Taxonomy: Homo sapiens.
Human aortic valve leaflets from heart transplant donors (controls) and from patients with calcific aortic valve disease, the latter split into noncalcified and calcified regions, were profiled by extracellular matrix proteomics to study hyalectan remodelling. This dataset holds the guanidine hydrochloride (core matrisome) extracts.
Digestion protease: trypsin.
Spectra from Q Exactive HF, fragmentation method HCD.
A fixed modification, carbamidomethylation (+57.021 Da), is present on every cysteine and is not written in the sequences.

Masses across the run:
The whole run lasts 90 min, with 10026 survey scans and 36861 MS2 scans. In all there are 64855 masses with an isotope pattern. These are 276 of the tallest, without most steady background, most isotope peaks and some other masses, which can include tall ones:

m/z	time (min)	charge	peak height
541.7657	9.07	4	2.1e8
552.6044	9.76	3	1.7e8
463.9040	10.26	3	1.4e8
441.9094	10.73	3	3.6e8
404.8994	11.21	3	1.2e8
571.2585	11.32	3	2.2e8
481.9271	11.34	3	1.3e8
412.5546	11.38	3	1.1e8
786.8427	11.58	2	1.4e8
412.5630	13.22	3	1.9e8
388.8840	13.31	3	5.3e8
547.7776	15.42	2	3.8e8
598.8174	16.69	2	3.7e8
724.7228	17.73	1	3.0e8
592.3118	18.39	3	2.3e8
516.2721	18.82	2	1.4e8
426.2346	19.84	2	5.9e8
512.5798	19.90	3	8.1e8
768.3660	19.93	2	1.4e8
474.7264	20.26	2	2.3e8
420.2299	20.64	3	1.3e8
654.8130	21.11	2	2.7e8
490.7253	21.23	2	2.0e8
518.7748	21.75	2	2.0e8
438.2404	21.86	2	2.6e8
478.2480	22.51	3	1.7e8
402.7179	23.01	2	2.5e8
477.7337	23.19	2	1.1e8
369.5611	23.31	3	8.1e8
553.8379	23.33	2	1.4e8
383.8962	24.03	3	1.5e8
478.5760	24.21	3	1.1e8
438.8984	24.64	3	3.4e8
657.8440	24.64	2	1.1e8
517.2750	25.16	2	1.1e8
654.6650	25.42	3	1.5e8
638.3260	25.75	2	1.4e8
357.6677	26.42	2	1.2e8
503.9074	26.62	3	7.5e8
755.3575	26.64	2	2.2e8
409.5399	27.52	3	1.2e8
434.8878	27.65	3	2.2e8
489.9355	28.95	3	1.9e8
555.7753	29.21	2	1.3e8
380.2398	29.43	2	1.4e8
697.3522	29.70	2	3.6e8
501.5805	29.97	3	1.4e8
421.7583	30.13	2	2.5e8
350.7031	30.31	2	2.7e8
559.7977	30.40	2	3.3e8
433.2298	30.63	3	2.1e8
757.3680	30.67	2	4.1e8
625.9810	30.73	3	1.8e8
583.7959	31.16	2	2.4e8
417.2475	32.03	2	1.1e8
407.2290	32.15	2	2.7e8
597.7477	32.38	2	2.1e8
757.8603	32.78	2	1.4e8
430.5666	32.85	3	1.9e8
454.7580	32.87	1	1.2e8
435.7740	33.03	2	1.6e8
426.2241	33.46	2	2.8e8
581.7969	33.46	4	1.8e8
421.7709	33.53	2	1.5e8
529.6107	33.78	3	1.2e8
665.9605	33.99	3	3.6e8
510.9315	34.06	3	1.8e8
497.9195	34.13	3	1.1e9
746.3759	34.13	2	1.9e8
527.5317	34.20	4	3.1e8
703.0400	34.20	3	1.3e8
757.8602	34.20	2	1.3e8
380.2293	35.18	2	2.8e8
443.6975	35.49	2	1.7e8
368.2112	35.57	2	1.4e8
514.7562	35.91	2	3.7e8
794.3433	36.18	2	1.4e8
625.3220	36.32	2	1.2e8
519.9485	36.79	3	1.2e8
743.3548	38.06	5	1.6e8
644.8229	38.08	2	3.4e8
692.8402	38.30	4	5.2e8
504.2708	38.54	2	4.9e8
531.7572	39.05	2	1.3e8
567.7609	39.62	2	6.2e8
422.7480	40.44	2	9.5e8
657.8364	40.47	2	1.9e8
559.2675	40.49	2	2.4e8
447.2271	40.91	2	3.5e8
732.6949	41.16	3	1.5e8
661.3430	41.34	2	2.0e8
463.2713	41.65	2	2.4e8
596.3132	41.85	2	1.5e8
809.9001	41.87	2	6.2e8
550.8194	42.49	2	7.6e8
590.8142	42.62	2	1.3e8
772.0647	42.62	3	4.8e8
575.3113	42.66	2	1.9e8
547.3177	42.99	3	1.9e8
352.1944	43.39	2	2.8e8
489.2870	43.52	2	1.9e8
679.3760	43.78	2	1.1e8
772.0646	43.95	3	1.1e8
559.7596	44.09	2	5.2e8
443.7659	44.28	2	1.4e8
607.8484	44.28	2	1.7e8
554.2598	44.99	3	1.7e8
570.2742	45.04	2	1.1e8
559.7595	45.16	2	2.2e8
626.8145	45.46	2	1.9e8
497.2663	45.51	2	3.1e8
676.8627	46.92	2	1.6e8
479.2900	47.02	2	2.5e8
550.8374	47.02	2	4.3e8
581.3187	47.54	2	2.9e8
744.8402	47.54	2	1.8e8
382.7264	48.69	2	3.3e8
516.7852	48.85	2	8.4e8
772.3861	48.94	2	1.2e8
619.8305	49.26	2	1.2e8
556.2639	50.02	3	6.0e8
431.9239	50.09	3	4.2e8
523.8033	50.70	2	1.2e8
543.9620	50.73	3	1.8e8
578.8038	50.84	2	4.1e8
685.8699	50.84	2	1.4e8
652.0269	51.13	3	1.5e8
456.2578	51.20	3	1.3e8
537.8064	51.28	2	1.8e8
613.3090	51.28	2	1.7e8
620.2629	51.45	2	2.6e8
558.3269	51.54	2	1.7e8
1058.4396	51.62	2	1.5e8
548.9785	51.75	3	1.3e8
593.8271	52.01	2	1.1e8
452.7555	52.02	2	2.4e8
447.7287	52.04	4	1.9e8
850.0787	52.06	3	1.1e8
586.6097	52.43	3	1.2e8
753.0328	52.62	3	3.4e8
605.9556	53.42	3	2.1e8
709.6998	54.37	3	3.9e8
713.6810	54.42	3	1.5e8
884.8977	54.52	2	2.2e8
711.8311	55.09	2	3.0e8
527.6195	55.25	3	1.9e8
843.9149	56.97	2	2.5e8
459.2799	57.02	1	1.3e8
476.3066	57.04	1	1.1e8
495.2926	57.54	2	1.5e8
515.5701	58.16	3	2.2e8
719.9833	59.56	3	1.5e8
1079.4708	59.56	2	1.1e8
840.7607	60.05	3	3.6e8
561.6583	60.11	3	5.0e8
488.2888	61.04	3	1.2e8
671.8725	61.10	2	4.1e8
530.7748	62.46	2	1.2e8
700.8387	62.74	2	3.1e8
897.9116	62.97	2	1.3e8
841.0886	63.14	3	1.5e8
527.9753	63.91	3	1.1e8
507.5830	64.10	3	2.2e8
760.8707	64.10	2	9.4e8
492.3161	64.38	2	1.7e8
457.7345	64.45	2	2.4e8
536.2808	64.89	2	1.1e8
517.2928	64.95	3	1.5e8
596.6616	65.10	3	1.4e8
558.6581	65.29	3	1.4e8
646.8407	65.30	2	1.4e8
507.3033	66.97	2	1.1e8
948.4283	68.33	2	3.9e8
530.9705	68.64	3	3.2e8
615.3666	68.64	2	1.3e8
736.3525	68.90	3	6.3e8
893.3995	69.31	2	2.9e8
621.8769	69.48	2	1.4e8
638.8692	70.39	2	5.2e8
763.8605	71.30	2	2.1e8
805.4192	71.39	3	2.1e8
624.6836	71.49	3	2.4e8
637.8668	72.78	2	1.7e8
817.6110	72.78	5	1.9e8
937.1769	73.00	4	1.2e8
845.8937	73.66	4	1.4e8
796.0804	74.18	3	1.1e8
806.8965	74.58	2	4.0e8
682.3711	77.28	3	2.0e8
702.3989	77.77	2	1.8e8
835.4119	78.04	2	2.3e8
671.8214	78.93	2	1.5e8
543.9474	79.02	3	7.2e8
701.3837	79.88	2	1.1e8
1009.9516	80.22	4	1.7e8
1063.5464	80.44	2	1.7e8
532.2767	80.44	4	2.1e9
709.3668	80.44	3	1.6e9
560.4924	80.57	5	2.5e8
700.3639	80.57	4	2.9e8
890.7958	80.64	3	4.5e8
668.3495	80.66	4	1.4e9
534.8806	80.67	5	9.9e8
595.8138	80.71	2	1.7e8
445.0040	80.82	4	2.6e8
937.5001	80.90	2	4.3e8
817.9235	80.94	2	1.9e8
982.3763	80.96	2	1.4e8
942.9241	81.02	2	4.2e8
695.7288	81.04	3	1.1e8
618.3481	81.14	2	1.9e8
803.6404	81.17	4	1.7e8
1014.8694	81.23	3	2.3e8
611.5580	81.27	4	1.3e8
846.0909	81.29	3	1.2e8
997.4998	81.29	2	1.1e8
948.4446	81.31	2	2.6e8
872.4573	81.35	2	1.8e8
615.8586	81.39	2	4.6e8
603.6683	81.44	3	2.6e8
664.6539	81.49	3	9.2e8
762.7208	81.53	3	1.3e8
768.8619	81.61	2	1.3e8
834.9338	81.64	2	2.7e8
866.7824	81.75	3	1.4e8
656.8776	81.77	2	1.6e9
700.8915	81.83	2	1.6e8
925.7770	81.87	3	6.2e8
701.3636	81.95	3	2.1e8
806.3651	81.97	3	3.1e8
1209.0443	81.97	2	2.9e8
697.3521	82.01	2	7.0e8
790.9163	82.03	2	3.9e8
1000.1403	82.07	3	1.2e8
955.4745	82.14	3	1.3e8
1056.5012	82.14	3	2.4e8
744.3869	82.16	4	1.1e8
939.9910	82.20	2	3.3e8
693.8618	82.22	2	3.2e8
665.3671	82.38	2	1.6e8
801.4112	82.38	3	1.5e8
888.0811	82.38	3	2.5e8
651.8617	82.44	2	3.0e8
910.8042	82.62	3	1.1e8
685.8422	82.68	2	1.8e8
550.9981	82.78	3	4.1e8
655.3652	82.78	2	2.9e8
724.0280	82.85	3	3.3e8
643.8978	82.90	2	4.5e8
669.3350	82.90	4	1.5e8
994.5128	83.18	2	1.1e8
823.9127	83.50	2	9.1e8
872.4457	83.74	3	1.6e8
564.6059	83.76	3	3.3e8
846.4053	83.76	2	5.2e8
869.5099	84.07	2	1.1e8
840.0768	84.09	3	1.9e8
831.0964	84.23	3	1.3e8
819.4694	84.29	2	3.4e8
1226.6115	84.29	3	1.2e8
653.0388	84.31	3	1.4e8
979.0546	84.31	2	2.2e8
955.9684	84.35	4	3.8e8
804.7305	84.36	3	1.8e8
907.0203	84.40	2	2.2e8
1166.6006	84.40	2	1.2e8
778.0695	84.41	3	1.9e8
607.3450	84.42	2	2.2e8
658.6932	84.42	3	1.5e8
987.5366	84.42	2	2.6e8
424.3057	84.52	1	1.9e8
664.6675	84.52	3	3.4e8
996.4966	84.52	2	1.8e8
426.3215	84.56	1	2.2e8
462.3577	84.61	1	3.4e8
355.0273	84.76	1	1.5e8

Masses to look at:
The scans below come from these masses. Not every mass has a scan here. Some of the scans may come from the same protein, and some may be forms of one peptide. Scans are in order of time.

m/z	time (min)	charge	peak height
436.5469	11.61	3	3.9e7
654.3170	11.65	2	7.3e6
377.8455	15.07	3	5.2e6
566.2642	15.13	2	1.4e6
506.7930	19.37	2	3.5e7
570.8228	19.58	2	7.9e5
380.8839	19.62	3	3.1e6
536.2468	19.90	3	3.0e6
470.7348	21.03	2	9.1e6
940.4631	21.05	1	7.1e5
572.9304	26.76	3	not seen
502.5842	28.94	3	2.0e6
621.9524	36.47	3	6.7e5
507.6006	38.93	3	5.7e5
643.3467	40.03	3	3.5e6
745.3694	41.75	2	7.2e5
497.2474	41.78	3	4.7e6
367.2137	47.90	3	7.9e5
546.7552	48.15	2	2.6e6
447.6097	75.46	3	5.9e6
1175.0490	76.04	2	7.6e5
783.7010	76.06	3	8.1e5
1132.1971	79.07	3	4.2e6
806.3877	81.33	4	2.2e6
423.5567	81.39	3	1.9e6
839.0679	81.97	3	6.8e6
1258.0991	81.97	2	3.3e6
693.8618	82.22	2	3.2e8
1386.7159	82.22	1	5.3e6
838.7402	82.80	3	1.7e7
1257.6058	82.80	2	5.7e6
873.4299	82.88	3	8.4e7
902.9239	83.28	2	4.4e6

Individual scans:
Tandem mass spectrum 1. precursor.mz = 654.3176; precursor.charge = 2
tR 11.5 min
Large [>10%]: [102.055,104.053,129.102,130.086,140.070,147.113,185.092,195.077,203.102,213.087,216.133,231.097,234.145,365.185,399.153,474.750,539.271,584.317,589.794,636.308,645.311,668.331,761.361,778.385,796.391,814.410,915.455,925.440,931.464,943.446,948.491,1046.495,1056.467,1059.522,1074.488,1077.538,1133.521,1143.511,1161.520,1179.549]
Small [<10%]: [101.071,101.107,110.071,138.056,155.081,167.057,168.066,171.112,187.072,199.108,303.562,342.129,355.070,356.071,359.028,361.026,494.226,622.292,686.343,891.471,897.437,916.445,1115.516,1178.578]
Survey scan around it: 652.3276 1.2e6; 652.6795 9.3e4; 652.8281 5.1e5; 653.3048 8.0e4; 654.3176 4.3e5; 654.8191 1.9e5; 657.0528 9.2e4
Possible identities:
1) ETEGLRQEMSK: very strong
Source protein: Apolipoprotein A-I (APOA1, P02647)
Marked peaks: Q immonium = 101.071, K immonium = 101.107, a1 = 102.055, M immonium = 104.053, y1-H2O = 129.102, y1-NH3 = 130.086, y1 = 147.113, int GL = 171.112, int EG = 187.072, a2 = 203.102, b2-H2O = 213.087, y2-H2O = 216.133, b2 = 231.097, y2 = 234.145, b3-H2O = 342.129, y3 = 365.185, b4-H2O = 399.153, y8^2 = 474.750, y4 = 494.226, y9^2 = 539.271, y10^2 = 589.794, y5 = 622.292, parent-H2O^2 = 645.311, b6-H2O = 668.331, b6 = 686.343, y6-NH3 = 761.361, y6 = 778.385, b7-H2O = 796.391, b7 = 814.410, y7 = 891.471, a8 = 915.455, b8-H2O = 925.440, y8-NH3 = 931.464, b8 = 943.446, y8 = 948.491, a9 = 1046.495, b9-H2O = 1056.467, y9-H2O = 1059.522, b9 = 1074.488, y9 = 1077.538, a10 = 1133.521, b10-H2O = 1143.511, b10 = 1161.520, y10 = 1178.578

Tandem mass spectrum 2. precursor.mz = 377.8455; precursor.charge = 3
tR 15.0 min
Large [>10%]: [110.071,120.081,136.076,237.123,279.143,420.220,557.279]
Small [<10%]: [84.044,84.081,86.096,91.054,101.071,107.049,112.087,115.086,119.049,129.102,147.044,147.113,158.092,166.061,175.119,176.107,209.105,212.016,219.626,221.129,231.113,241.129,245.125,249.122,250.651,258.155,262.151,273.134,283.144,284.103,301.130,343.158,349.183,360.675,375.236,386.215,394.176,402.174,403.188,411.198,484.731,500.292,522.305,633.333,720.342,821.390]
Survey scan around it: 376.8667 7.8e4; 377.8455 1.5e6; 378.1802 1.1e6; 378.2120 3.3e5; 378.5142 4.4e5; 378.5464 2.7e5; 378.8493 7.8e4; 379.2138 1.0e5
Possible identities:
1) YFTYHASSR: very strong
Source protein: Complement C1q subcomponent subunit B (C1QB, P02746)
Marked peaks: H immonium = 110.071, R-NH3 immonium = 112.087, F immonium = 120.081, Y immonium = 136.076, y1-NH3 = 158.092, y1 = 175.119, int HA = 209.105, int FT-CO = 221.129, int FT-H2O = 231.113, y2-NH3 = 245.125, int FT = 249.122, y2 = 262.151, int YH-CO = 273.134, y5^2 = 279.143, a2 = 283.144, int YH = 301.130, y3 = 349.183, y6^2 = 360.675, b3-H2O = 394.176, int TYH = 402.174, y7^2 = 411.198, y4 = 420.220, y8^2 = 484.731, y5 = 557.279, y6 = 720.342, y7 = 821.390

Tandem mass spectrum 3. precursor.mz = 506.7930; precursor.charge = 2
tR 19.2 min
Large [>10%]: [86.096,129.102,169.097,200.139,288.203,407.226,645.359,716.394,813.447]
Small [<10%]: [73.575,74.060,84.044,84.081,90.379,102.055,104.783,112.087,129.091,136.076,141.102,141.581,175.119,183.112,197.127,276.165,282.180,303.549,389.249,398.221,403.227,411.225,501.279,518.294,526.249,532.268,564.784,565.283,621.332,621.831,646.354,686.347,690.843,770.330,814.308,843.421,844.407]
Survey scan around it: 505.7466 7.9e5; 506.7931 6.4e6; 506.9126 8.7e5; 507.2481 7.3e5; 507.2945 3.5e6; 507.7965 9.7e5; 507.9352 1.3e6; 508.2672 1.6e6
Possible identities:
1) AKPALEDLR: very strong
Source protein: Apolipoprotein A-I (APOA1, P02647)
Marked peaks: E-H2O immonium = 84.044, K-NH3 immonium = 84.081, L/I immonium = 86.096, E immonium = 102.055, R-NH3 immonium = 112.087, int PA-CO = 141.102, int PA = 169.097, y1 = 175.119, b2-NH3 = 183.112, b2 = 200.139, int PAL = 282.180, y2 = 288.203, y7-H2O^2 = 398.221, y3 = 403.227, y7^2 = 407.226, b8-NH3^2 = 411.225, int PALED = 526.249, y4 = 532.268, y5 = 645.359, y6 = 716.394, y7 = 813.447

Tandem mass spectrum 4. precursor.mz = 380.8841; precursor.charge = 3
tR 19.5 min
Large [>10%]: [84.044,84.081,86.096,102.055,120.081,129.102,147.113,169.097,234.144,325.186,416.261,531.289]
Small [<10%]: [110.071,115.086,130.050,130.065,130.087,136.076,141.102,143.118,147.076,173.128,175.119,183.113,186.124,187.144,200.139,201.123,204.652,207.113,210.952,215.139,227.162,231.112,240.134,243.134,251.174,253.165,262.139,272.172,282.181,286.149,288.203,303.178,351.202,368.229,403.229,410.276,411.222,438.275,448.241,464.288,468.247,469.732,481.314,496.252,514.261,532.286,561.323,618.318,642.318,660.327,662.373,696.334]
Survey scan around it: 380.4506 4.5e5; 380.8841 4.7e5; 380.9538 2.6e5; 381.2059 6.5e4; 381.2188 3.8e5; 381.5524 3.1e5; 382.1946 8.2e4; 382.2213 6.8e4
Relative to scan 3, this peptide measures about 128.06 Da heavier. The peaks in common include scan 3's b2. Shifted by that mass: that scan's y1 to 303.178 (y2 here), y2 to 416.261 (y3 here), y3 to 531.289 (y4 here), y4 to 660.327 (y5 here).
Possible identities:
1) AKPALEDLRQ: very strong
Source protein: Apolipoprotein A-I (APOA1, P02647)
Marked peaks: E-H2O immonium = 84.044, K-NH3 immonium = 84.081, L/I immonium = 86.096, E immonium = 102.055, y1-NH3 = 130.050, y1 = 147.076, b2-NH3 = 183.113, b2 = 200.139, int PAL = 282.181, y2-NH3 = 286.149, y2 = 303.178, b4-NH3 = 351.202, b4 = 368.229, int KPAL = 410.276, b8-NH3^2 = 411.222, y3 = 416.261, b5-NH3 = 464.288, b5 = 481.314, y4-NH3 = 514.261, y4 = 531.289, y5-H2O = 642.318, y5 = 660.327

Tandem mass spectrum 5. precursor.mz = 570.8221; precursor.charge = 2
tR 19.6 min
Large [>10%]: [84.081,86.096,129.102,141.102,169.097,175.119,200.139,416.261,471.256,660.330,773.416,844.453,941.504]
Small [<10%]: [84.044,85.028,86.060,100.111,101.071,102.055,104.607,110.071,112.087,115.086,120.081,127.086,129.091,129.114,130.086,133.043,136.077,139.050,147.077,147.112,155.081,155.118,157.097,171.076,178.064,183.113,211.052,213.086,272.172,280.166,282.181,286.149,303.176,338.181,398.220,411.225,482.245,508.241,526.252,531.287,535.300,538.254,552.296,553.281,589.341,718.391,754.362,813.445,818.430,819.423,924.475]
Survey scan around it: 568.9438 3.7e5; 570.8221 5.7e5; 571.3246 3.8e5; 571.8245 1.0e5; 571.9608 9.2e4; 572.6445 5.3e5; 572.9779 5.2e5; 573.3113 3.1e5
Same neutral mass as scan 4, at another charge and at about the same time. Recurring here: scan 4's b2, y1, y2, y3, y4 and y5.
Possible identities:
1) AKPALEDLRQ: very strong
Source protein: Apolipoprotein A-I (APOA1, P02647)
Marked peaks: E-H2O immonium = 84.044, K-NH3 immonium = 84.081, L/I immonium = 86.096, Q immonium = 101.071, E immonium = 102.055, R-NH3 immonium = 112.087, R immonium = 129.114, y1 = 147.077, b2-NH3 = 183.113, b2 = 200.139, b3-NH3 = 280.166, int PAL = 282.181, y2-NH3 = 286.149, y2 = 303.176, b8-NH3^2 = 411.225, y3 = 416.261, y8^2 = 471.256, int PALED = 526.252, y4 = 531.287, y9^2 = 535.300, y5 = 660.330, y6 = 773.416, y7 = 844.453, y8-NH3 = 924.475, y8 = 941.504

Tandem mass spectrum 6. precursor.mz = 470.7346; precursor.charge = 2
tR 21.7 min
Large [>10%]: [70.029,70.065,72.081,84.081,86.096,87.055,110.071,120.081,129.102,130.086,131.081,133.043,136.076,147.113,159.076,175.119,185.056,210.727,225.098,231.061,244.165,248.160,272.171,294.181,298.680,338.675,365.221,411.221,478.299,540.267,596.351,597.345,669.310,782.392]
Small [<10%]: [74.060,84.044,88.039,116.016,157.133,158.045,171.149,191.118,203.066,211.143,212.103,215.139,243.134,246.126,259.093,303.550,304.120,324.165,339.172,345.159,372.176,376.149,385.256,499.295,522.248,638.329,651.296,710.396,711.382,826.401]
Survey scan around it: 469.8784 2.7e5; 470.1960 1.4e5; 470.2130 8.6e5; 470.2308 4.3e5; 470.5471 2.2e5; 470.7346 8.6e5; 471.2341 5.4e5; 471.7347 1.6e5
Possible identities:
1) SALEEYTK: very strong
Source protein: Apolipoprotein A-I (APOA1, P02647)
Marked peaks: T immonium = 74.060, E-H2O immonium = 84.044, K-NH3 immonium = 84.081, L/I immonium = 86.096, y1-H2O = 129.102, y1-NH3 = 130.086, a2 = 131.081, Y immonium = 136.076, y1 = 147.113, b2 = 159.076, a3 = 244.165, y2 = 248.160, int LEE = 372.176, y3 = 411.221, y4 = 540.267, y5-H2O = 651.296, y5 = 669.310, y6 = 782.392

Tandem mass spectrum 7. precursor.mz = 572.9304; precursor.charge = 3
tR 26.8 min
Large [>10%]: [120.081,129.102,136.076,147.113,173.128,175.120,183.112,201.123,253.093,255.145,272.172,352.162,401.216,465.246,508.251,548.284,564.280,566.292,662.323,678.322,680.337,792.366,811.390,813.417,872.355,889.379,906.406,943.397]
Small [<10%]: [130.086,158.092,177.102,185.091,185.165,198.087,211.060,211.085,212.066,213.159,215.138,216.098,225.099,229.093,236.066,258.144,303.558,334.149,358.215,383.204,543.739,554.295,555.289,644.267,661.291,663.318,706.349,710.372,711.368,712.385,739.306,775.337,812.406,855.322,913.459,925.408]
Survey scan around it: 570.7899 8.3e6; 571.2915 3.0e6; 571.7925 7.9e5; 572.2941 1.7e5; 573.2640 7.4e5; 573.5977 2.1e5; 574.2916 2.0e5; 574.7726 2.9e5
Possible identities:
1) DHVITNMNNNYEPR: very strong
Source protein: Complement C1q subcomponent subunit B (C1QB, P02746)
Marked peaks: Y immonium = 136.076, y1-NH3 = 158.092, y1 = 175.120, int VI-CO = 185.165, int TN-H2O = 198.087, int VI = 213.159, int IT = 215.138, int TN = 216.098, a2 = 225.099, int NN = 229.093, b2 = 253.093, y2-NH3 = 255.145, y2 = 272.172, b3-H2O = 334.149, b3 = 352.162, y3-H2O = 383.204, y3 = 401.216, b4 = 465.246, b5-H2O = 548.284, y4 = 564.280, b5 = 566.292, y5-NH3 = 661.291, b6-H2O = 662.323, b6-NH3 = 663.318, y5 = 678.322, b6 = 680.337, y6-NH3 = 775.337, y6 = 792.366, y7-NH3 = 889.379, y7 = 906.406, b8 = 925.408

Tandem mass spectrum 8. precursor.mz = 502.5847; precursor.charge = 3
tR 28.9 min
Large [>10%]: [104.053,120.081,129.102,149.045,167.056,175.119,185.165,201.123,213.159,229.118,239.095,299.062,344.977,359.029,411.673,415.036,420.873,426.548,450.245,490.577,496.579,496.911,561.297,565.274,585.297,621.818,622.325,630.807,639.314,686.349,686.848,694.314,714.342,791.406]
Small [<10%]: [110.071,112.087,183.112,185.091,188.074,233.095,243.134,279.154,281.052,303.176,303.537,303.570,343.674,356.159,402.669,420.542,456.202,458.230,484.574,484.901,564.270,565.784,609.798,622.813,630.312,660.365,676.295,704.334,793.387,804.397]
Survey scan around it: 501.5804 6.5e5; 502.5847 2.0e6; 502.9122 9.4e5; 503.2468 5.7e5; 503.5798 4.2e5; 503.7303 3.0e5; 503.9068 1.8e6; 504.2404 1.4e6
Possible identities: no reliable match

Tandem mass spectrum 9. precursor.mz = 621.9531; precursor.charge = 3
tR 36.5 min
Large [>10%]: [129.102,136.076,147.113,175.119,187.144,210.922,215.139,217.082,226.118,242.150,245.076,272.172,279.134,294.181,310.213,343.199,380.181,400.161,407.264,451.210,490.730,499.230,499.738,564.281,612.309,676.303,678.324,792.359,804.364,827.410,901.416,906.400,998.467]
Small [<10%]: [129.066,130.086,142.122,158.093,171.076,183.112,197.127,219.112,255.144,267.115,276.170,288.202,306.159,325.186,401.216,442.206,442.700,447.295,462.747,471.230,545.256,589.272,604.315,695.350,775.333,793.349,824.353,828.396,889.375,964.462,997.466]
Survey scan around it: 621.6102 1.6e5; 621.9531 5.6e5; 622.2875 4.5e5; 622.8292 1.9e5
Compared with scan 7, this peptide measures about 147.07 Da heavier. The peaks in common include that scan's y1, y2, y3, y4, y5, y6 and y7. Shifted by that mass: scan 7's b2 to 400.161 (b3 here), b3 to 499.230 (b4 here), b4 to 612.309 (b5 here), b6 to 827.410 (b7 here).
Possible identities:
1) FDHVITNMNNNYEPR: very strong
Source protein: Complement C1q subcomponent subunit B (C1QB, P02746)
Marked peaks: Y immonium = 136.076, y1-NH3 = 158.093, y1 = 175.119, y2-NH3 = 255.144, y2 = 272.172, b3 = 400.161, y3 = 401.216, b4 = 499.230, y4 = 564.281, b5 = 612.309, y5 = 678.324, b6-H2O = 695.350, y6-NH3 = 775.333, y6 = 792.359, b7 = 827.410, y7-NH3 = 889.375, y7 = 906.400

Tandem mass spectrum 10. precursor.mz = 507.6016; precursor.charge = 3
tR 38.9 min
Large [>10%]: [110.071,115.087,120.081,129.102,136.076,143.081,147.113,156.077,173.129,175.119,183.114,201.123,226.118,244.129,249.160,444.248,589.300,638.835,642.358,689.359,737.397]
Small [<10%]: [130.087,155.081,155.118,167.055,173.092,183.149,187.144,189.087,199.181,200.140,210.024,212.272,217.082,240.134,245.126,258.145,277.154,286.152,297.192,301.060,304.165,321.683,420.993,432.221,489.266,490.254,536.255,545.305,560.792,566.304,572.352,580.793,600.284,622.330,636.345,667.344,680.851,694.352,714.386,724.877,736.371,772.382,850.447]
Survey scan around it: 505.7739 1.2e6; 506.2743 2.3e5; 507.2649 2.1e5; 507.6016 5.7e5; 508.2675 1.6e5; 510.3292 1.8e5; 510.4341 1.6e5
Possible identities: no reliable match

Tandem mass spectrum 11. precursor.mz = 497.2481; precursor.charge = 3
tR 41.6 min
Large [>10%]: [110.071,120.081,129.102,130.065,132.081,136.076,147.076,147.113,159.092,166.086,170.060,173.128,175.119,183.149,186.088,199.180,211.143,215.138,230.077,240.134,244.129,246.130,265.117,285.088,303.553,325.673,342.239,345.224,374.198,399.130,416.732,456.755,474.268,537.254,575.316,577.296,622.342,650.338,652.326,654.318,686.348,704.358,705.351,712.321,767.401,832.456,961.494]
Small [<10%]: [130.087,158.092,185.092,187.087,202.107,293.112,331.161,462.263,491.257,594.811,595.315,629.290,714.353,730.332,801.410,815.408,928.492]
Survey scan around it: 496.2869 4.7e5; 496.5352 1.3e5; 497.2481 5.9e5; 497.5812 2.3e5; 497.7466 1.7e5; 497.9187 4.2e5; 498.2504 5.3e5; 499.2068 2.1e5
Possible identities:
1) WDNLEKETEGLR: very strong
Source protein: Apolipoprotein A-I (APOA1, P02647)
Marked peaks: y1-NH3 = 158.092, W immonium = 159.092, y1 = 175.119, y3 = 345.224, b3-NH3 = 399.130, y7^2 = 416.732, y4 = 474.268, y5 = 575.316, y10^2 = 594.811, y10^2+i = 595.315, y11^2 = 652.326, y6-H2O = 686.348, y6 = 704.358, y7 = 832.456, y8 = 961.494

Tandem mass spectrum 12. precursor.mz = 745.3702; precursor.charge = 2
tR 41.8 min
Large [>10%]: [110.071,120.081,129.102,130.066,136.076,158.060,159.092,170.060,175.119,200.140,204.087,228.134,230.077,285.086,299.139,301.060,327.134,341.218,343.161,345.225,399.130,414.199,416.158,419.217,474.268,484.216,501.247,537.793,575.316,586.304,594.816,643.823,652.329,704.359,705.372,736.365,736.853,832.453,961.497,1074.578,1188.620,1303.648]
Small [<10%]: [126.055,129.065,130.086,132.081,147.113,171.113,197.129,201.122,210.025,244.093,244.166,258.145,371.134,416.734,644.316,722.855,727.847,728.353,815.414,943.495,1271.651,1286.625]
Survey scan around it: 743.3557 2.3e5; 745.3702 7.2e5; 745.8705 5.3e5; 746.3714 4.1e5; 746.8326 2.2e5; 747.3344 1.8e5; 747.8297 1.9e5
The same neutral mass as scan 11, at another charge and at about the same time. The peaks in common include scan 11's y4, y5, y6, y7, y7^2, y8, y10^2 and y11^2.
Possible identities:
1) WDNLEKETEGLR: very strong
Source protein: Apolipoprotein A-I (APOA1, P02647)
Marked peaks: W immonium = 159.092, int GL = 171.113, y1 = 175.119, int NL-CO = 200.140, int NL = 228.134, int DN = 230.077, int EK = 258.145, int DNL = 343.161, y3 = 345.225, b3-NH3 = 399.130, b3 = 416.158, y7^2 = 416.734, y4 = 474.268, y9^2 = 537.793, y5 = 575.316, y10-NH3^2 = 586.304, y10^2 = 594.816, y11^2 = 652.329, y6 = 704.359, parent-H2O^2 = 736.365, parent-NH3^2 = 736.853, y7 = 832.453, y8-H2O = 943.495, y8 = 961.497, y9 = 1074.578, y10 = 1188.620, y11-NH3 = 1286.625, y11 = 1303.648

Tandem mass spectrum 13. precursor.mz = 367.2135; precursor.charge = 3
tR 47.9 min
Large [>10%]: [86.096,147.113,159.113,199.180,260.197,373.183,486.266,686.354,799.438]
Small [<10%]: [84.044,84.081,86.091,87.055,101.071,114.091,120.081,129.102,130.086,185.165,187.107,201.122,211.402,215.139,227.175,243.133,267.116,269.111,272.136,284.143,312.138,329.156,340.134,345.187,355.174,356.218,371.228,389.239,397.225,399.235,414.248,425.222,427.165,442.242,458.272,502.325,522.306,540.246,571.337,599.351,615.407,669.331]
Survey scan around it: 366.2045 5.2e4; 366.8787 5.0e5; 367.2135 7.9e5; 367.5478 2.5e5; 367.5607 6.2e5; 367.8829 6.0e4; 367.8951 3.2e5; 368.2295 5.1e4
Possible identities:
1) ISVAPGLADQK as its M+1 isotope: very weak
2) VGDQPTLQLK as its M+1 isotope: very weak
Source protein: Centrosome-associated protein ALMS1 (ALMS1, Q8TCU4), if the peptide is right
Marked peaks for the first candidate: Q-NH3 immonium = 84.044, K-NH3 immonium = 84.081, L/I immonium = 86.096, Q immonium = 101.071, y1-H2O = 129.102, y1-NH3 = 130.086, y1 = 147.113, b2 = 201.122, b4 = 371.228, y8 = 799.438

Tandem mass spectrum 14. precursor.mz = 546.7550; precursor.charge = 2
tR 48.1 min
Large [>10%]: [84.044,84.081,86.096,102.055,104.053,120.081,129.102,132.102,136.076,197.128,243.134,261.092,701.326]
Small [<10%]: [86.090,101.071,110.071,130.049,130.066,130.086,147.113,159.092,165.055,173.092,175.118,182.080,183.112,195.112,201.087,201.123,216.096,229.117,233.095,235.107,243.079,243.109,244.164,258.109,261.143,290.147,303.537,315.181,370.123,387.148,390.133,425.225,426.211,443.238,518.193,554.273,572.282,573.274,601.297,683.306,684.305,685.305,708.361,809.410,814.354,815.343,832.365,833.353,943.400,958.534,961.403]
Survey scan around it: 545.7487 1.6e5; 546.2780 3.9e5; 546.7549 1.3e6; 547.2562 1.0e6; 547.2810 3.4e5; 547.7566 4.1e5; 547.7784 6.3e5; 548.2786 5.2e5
Possible identities:
1) KWQEEMEL: very strong
Source protein: Apolipoprotein A-I (APOA1, P02647)
Marked peaks: E-H2O immonium = 84.044, K-NH3 immonium = 84.081, L/I immonium = 86.096, Q immonium = 101.071, E immonium = 102.055, M immonium = 104.053, y1 = 132.102, W immonium = 159.092, y2-H2O = 243.134, int QE = 258.109, y2 = 261.143, b2 = 315.181, int QEE = 387.148, int EEM = 390.133, b3-H2O = 425.225, b3-NH3 = 426.211, b3 = 443.238, int QEEM = 518.193, b4-H2O = 554.273, b4 = 572.282, b5-H2O = 683.306, b5-NH3 = 684.305, b5 = 701.326, b6-H2O = 814.354, b6-NH3 = 815.343, b6 = 832.365, b7-H2O = 943.400, b7 = 961.403

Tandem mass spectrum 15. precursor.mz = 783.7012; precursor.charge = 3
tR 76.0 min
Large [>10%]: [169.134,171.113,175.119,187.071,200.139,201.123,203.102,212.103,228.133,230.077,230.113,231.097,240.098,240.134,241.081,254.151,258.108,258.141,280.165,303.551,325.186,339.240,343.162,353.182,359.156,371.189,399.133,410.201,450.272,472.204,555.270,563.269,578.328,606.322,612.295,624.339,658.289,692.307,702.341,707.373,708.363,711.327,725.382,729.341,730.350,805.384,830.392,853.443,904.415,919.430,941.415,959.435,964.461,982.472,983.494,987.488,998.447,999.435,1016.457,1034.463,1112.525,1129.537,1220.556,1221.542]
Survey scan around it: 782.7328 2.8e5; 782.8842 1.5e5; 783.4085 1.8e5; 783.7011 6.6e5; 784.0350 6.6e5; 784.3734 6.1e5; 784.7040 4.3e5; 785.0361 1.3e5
Possible identities:
1) EQLGPVTQEFWDNLEKETEG: very strong
Source protein: Apolipoprotein A-I (APOA1, P02647)
Marked peaks: int LG = 171.113, y2-H2O = 187.071, int NL-CO = 200.139, int VT = 201.123, int ET-CO = 203.102, int NL = 228.133, int DN = 230.077, a2 = 230.113, int ET = 231.097, b2-H2O = 240.098, b2-NH3 = 241.081, int GPV = 254.151, b2 = 258.108, int DNL = 343.162, b3-H2O = 353.182, int TQE = 359.156, b3 = 371.189, b4-H2O = 410.201, int DNLE = 472.204, y5 = 563.269, b6-H2O = 606.322, b6 = 624.339, y6 = 692.307, int PVTQEF = 702.341, b7-H2O = 707.373, b7-NH3 = 708.363, b7 = 725.382, y7 = 805.384, b8 = 853.443, y15-NH3^2 = 904.415, y8 = 919.430, b9-H2O = 964.461, b9 = 982.472, y9-H2O = 1016.457, y9 = 1034.463, b10-NH3 = 1112.525, b10 = 1129.537, y10 = 1220.556

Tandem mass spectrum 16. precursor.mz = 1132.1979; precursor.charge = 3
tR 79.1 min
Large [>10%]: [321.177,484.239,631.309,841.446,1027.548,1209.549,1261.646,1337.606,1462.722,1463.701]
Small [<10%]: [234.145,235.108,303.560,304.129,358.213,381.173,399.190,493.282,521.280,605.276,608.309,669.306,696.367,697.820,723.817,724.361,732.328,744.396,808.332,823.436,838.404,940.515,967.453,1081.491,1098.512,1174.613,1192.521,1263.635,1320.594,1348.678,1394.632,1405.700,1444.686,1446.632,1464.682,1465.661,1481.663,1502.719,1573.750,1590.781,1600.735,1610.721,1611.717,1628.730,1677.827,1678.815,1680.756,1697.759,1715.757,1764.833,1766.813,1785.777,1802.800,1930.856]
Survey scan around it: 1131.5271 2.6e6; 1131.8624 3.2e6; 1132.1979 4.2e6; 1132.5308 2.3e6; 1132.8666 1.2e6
Possible identities: unassigned
Part of the spectrum fits: DLTSLGHNENQQGSFSSQGGSSFSVPIFYSSK/3 at m/z 1131.53, with y2 = 234.145, y3 = 321.177, y4 = 484.239, y5 = 631.309, b7 = 724.361, y6 = 744.396, b8 = 838.404, y7 = 841.446, y8 = 940.515, b9 = 967.453, y9 = 1027.548, b10 = 1081.491, y10 = 1174.613, b11 = 1209.549, y11 = 1261.646, b12 = 1337.606, y12 = 1348.678, b13 = 1394.632, y13 = 1405.700, y14 = 1462.722, b14 = 1481.663, y15 = 1590.781, b15 = 1628.730, b16 = 1715.757, y17 = 1764.833, b17 = 1802.800, b18 = 1930.856

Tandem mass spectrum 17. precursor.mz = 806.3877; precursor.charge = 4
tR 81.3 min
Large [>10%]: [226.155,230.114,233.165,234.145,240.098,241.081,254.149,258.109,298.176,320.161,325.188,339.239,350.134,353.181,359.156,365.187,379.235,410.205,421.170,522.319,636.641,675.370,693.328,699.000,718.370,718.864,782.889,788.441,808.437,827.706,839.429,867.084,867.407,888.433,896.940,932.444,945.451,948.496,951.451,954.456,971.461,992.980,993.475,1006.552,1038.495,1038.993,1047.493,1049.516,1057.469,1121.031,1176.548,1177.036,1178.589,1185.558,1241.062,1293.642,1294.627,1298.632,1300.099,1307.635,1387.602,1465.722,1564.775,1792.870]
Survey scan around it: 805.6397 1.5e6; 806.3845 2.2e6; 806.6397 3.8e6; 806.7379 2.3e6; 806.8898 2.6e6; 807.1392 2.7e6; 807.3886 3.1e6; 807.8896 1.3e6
Relative to scan 1, the neutral mass is about 1914.90 Da heavier. Shared peaks include scan 1's y2, y3, y8 and y10.
Possible identities:
1) EQLGPVTQEFWDN(deam)LEKETEGLRQEMSK: very strong
Source protein: Apolipoprotein A-I (APOA1, P02647)
Marked peaks: a2 = 230.114, y2 = 234.145, b2-H2O = 240.098, b2-NH3 = 241.081, int GPV = 254.149, b2 = 258.109, int PVT = 298.176, b3-H2O = 353.181, int TQE = 359.156, y3 = 365.187, b4-H2O = 410.205, y16^3 = 636.641, y12^2 = 718.370, y13^2 = 782.889, y14^2 = 839.429, y21^3 = 867.084, y15-NH3^2 = 888.433, y15^2 = 896.940, y23^3 = 932.444, y16-H2O^2 = 945.451, y8 = 948.496, y24^3 = 951.451, y16^2 = 954.456, y17-H2O^2 = 1038.495, y17-NH3^2 = 1038.993, y17^2 = 1047.493, y18^2 = 1121.031, y19-H2O^2 = 1176.548, y19-NH3^2 = 1177.036, y10 = 1178.589, y19^2 = 1185.558, y20-NH3^2 = 1241.062, y21^2 = 1300.099, y11 = 1307.635, y13 = 1564.775, y15 = 1792.870

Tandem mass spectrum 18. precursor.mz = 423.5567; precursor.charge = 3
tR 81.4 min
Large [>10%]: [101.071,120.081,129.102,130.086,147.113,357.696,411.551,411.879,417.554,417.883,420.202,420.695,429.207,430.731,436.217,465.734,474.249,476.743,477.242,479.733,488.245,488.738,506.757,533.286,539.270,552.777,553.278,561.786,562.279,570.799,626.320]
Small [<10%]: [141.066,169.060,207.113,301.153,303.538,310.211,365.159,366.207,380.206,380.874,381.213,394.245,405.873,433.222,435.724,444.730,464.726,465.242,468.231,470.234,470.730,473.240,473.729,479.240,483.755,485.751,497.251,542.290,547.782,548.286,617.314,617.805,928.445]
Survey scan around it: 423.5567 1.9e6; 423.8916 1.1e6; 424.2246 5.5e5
Possible identities:
1) QGLLPVLESFK with a calcium ion in place of two protons (+37.947 Da) (unlocalised): strong
Source protein: Apolipoprotein A-I (APOA1, P02647)
Marked peaks: a1 = 101.071, F immonium = 120.081, y1-H2O = 129.102, y1-NH3 = 130.086, y1 = 147.113, b2-NH3 = 169.060, int LPV = 310.211, y10^3 = 380.874, y3 = 381.213, b4-H2O = 394.245, parent-H2O^3 = 417.554, parent-NH3^3 = 417.883, y7-H2O^2 = 420.202, y7-NH3^2 = 420.695, y7^2 = 429.207, y8-H2O^2 = 476.743, y8^2 = 485.751, y9-H2O^2 = 533.286, y9^2 = 542.290, y10^2 = 570.799

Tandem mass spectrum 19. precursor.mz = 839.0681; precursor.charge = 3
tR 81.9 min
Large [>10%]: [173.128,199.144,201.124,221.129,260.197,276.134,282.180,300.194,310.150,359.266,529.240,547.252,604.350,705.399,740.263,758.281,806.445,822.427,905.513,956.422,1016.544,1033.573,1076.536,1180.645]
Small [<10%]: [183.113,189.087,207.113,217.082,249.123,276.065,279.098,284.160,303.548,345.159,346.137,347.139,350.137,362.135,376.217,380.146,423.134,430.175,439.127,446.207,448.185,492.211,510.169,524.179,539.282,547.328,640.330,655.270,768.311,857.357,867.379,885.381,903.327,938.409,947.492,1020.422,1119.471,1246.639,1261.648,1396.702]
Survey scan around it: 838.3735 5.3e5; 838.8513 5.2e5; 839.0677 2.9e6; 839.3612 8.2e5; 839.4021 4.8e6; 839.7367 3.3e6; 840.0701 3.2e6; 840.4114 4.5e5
Possible identities:
1) VVTFCDYAYN(deam)TFQVTTGGMVLK: strong
Source protein: Complement C1q subcomponent subunit B (C1QB, P02746)
Marked peaks: int VT-CO = 173.128, int VT-H2O = 183.113, int N(deam)T-CO = 189.087, b2 = 199.144, int VT = 201.124, int N(deam)T = 217.082, int TF-CO = 221.129, int TF = 249.123, y2 = 260.197, int CD = 276.065, int FQ = 276.134, int DY = 279.098, b3-H2O = 282.180, b3 = 300.194, int GGMV = 345.159, int TGGM = 347.139, int DYA = 350.137, y3 = 359.266, int YN(deam)T-H2O = 362.135, int YN(deam)T = 380.146, int FCD = 423.134, int CDY = 439.127, int N(deam)TFQ = 492.211, int CDYA = 510.169, int TFCD = 524.179, y5 = 547.328, y6 = 604.350, y7 = 705.399, y8 = 806.445, b7-H2O = 867.379, b7 = 885.381, y9 = 905.513, b8-H2O = 938.409, b8 = 956.422, y10-NH3 = 1016.544, y10 = 1033.573, y11 = 1180.645

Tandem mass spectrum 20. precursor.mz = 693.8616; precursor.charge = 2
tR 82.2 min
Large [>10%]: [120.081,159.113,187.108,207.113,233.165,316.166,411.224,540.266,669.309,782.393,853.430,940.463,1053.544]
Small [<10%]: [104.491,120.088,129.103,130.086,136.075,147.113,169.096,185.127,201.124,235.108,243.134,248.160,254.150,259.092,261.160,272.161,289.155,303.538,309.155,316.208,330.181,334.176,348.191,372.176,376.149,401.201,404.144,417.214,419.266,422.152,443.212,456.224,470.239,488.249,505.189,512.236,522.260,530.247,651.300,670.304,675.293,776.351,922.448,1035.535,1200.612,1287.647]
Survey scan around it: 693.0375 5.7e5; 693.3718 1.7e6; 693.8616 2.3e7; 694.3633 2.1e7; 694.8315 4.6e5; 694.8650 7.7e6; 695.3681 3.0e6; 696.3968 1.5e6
Against scan 6, this peptide measures about 446.25 Da heavier. Recurring here: that scan's y1, y2, y3, y4, y5 and y6.
Possible identities:
1) VSFLSALEEYTK: very strong
Source protein: Apolipoprotein A-I (APOA1, P02647)
Marked peaks: F immonium = 120.081, y1-H2O = 129.103, y1-NH3 = 130.086, Y immonium = 136.075, y1 = 147.113, a2 = 159.113, b2-H2O = 169.096, int AL = 185.127, b2 = 187.108, int LS = 201.124, int SF-CO = 207.113, int FL-CO = 233.165, int SF = 235.108, int LE = 243.134, y2 = 248.160, int LSA-H2O = 254.150, int EE = 259.092, int FL = 261.160, int LSA = 272.161, b3-H2O = 316.166, int SFL-H2O = 330.181, b3 = 334.176, int SFL = 348.191, int LEE = 372.176, int SALE = 401.201, y3 = 411.224, int ALEE = 443.212, y4-H2O = 522.260, y4 = 540.266, y5-H2O = 651.300, y5 = 669.309, y6 = 782.393, y7 = 853.430, y8-H2O = 922.448, y8 = 940.463, y9-H2O = 1035.535, y9 = 1053.544, y10 = 1200.612, y11 = 1287.647

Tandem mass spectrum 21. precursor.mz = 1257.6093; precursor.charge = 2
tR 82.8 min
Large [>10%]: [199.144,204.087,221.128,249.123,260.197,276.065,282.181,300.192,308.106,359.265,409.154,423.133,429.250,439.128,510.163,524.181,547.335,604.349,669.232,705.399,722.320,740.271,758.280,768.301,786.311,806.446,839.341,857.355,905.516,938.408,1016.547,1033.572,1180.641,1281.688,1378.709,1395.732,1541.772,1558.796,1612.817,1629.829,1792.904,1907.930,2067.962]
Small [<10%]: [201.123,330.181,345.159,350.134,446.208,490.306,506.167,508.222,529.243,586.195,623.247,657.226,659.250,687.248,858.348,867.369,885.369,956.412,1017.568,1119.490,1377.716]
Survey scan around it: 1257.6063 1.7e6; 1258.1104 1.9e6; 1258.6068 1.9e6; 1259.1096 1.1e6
Relative to scan 19, the neutral mass is about 0.98 Da lighter. Recurring here: that scan's y3, y5, y6, y7, y8, y9, y10 and y11.
Possible identities:
1) VVTFCDYAYNTFQVTTGGMVLK: very strong
Source protein: Complement C1q subcomponent subunit B (C1QB, P02746)
Marked peaks: b2 = 199.144, int VT = 201.123, int TF-CO = 221.128, int TF = 249.123, y2 = 260.197, int CD = 276.065, b3-H2O = 282.181, b3 = 300.192, int FC = 308.106, int GGMV = 345.159, int DYA = 350.134, y3 = 359.265, int TFC = 409.154, int FCD = 423.133, b4-H2O = 429.250, int CDY = 439.128, y4 = 490.306, int VTFC = 508.222, int CDYA = 510.163, int TFCD = 524.181, y5 = 547.335, int FCDY = 586.195, y6 = 604.349, y7 = 705.399, b6 = 722.320, y8 = 806.446, b7-H2O = 867.369, y9 = 905.516, b8-H2O = 938.408, b8 = 956.412, y10-NH3 = 1016.547, y10 = 1033.572, b9 = 1119.490, y11 = 1180.641, y12 = 1281.688, y13-H2O = 1377.716, y13-NH3 = 1378.709, y13 = 1395.732, y14-NH3 = 1541.772, y14 = 1558.796, y15-NH3 = 1612.817, y15 = 1629.829, y16 = 1792.904, y17 = 1907.930, y18 = 2067.962

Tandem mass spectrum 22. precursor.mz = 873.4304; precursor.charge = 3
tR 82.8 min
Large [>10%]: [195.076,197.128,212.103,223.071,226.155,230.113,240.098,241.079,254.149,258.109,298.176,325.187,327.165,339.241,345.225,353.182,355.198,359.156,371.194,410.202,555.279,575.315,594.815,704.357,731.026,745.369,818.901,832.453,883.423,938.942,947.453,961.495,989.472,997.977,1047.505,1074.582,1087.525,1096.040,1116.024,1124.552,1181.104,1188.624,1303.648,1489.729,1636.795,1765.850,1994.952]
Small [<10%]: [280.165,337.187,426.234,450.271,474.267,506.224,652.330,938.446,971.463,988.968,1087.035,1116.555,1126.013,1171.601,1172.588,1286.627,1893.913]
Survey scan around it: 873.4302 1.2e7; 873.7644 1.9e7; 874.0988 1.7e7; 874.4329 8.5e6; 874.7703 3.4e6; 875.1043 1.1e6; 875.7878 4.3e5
Compared with scan 15, the neutral mass is about 269.19 Da heavier. Recurring here: that scan's b2 and b3. Moved by the same mass: that scan's y5 to 832.453 (y7 here), y6 to 961.495 (y8 here), y7 to 1074.582 (y9 here), y8 to 1188.624 (y10 here), y9 to 1303.648 (y11 here).
Possible identities:
1) EQLGPVTQEFWDNLEKETEGLR: very strong
Source protein: Apolipoprotein A-I (APOA1, P02647)
Marked peaks: int PV = 197.128, a2 = 230.113, b2-H2O = 240.098, int GPV = 254.149, b2 = 258.109, int PVT-H2O = 280.165, int PVT = 298.176, y3 = 345.225, b3-H2O = 353.182, int GPVT = 355.198, int TQE = 359.156, b3 = 371.194, b4-H2O = 410.202, int PVTQ = 426.234, y4 = 474.267, int TQEF = 506.224, int PVTQE = 555.279, y5 = 575.315, y10^2 = 594.815, y11^2 = 652.330, y6 = 704.357, y12^2 = 745.369, y13^2 = 818.901, y7 = 832.453, y14^2 = 883.423, y15-H2O^2 = 938.446, y15-NH3^2 = 938.942, y15^2 = 947.453, y8 = 961.495, y16-H2O^2 = 988.968, y16-NH3^2 = 989.472, y16^2 = 997.977, y17^2 = 1047.505, y9 = 1074.582, y18-H2O^2 = 1087.035, y18-NH3^2 = 1087.525, y18^2 = 1096.040, y19^2 = 1124.552, y10-NH3 = 1171.601, y10 = 1188.624, y11-NH3 = 1286.627, y11 = 1303.648, y12 = 1489.729, y13 = 1636.795, y14 = 1765.850, y15 = 1893.913, y16 = 1994.952

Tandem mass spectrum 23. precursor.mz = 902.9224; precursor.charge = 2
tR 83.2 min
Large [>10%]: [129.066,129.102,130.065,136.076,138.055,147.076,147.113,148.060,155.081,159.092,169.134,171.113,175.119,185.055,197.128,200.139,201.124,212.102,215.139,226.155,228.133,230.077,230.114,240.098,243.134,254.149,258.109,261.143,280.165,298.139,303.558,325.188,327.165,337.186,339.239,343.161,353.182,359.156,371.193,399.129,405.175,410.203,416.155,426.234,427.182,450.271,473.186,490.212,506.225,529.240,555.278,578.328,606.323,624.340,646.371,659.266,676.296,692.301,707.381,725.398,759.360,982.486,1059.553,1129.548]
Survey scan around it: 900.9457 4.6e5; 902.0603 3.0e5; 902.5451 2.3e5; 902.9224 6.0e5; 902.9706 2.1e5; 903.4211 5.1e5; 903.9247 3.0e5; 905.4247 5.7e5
Against scan 15, this peptide measures about 544.25 Da lighter. Recurring here: scan 15's b2, b3, b6, b9 and b10. Moved by the same mass: scan 15's y6 to 148.060 (y1 here), y9 to 490.212 (y4 here), y10 to 676.296 (y5 here).
Possible identities:
1) EQLGPVTQEFWDNLE: very strong
Source protein: Apolipoprotein A-I (APOA1, P02647)
Marked peaks: y1 = 148.060, int GP = 155.081, W immonium = 159.092, int PV-CO = 169.134, int LG = 171.113, int PV = 197.128, int NL-CO = 200.139, int VT = 201.124, int NL = 228.133, int DN = 230.077, a2 = 230.114, b2-H2O = 240.098, y2-H2O = 243.134, int GPV = 254.149, b2 = 258.109, y2 = 261.143, int DNL = 343.161, b3-H2O = 353.182, int TQE = 359.156, b3 = 371.193, int QEF = 405.175, b4-H2O = 410.203, int WDN = 416.155, int PVTQ = 426.234, y4-NH3 = 473.186, y4 = 490.212, int TQEF = 506.225, int WDNL = 529.240, int PVTQE = 555.278, b6-H2O = 606.323, b6 = 624.340, y5-NH3 = 659.266, y5 = 676.296, b7-H2O = 707.381, b9 = 982.486, b10 = 1129.548

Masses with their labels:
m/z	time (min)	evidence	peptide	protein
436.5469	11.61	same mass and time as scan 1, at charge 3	ETEGLRQEMSK	APOA1
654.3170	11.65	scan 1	ETEGLRQEMSK	APOA1
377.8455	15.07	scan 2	YFTYHASSR	C1QB
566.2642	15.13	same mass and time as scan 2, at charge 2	YFTYHASSR	C1QB
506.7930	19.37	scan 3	AKPALEDLR	APOA1
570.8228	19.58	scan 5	AKPALEDLRQ	APOA1
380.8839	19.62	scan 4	AKPALEDLRQ	APOA1
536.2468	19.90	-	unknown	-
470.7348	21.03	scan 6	SALEEYTK	APOA1
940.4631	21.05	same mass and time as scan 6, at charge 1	SALEEYTK	APOA1
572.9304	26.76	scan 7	DHVITNMNNNYEPR	C1QB
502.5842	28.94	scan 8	unknown	-
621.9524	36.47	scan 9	FDHVITNMNNNYEPR	C1QB
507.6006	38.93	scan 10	unknown	-
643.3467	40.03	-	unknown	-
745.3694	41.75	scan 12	WDNLEKETEGLR	APOA1
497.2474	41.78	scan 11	WDNLEKETEGLR	APOA1
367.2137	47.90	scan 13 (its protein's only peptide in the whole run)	ISVAPGLADQK as its M+1 isotope (only a guess)	ALMS1, if the peptide is right (rests on one peptide)
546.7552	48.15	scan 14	KWQEEMEL	APOA1
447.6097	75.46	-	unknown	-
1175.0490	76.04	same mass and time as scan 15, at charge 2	EQLGPVTQEFWDNLEKETEG	APOA1
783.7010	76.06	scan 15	EQLGPVTQEFWDNLEKETEG	APOA1
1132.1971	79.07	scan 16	unknown	-
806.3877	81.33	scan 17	EQLGPVTQEFWDN(deam)LEKETEGLRQEMSK	APOA1
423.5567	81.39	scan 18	QGLLPVLESFK with a calcium ion in place of two protons (+37.947 Da) (unlocalised)	APOA1
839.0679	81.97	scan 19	VVTFCDYAYN(deam)TFQVTTGGMVLK	C1QB
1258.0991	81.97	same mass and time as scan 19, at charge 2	VVTFCDYAYN(deam)TFQVTTGGMVLK	C1QB
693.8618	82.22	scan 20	VSFLSALEEYTK	APOA1
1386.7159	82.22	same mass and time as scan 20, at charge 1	VSFLSALEEYTK	APOA1
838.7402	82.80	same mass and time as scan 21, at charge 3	VVTFCDYAYNTFQVTTGGMVLK	C1QB
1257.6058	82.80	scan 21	VVTFCDYAYNTFQVTTGGMVLK	C1QB
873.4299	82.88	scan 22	EQLGPVTQEFWDNLEKETEGLR	APOA1
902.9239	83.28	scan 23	EQLGPVTQEFWDNLE	APOA1

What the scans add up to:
- Scans 1, 3, 4, 5, 6, 11, 12, 14, 15, 17, 18, 20, 22 and 23: 12 peptides of Apolipoprotein A-I (APOA1, P02647). These scans cover residues 86-112, 131-138 and 231-262 of its 267 residues.
- Scans 2, 7, 9, 19 and 21: 4 peptides of Complement C1q subcomponent subunit B (C1QB, P02746). These scans cover residues 142-156, 169-177 and 194-215 of its 253 residues.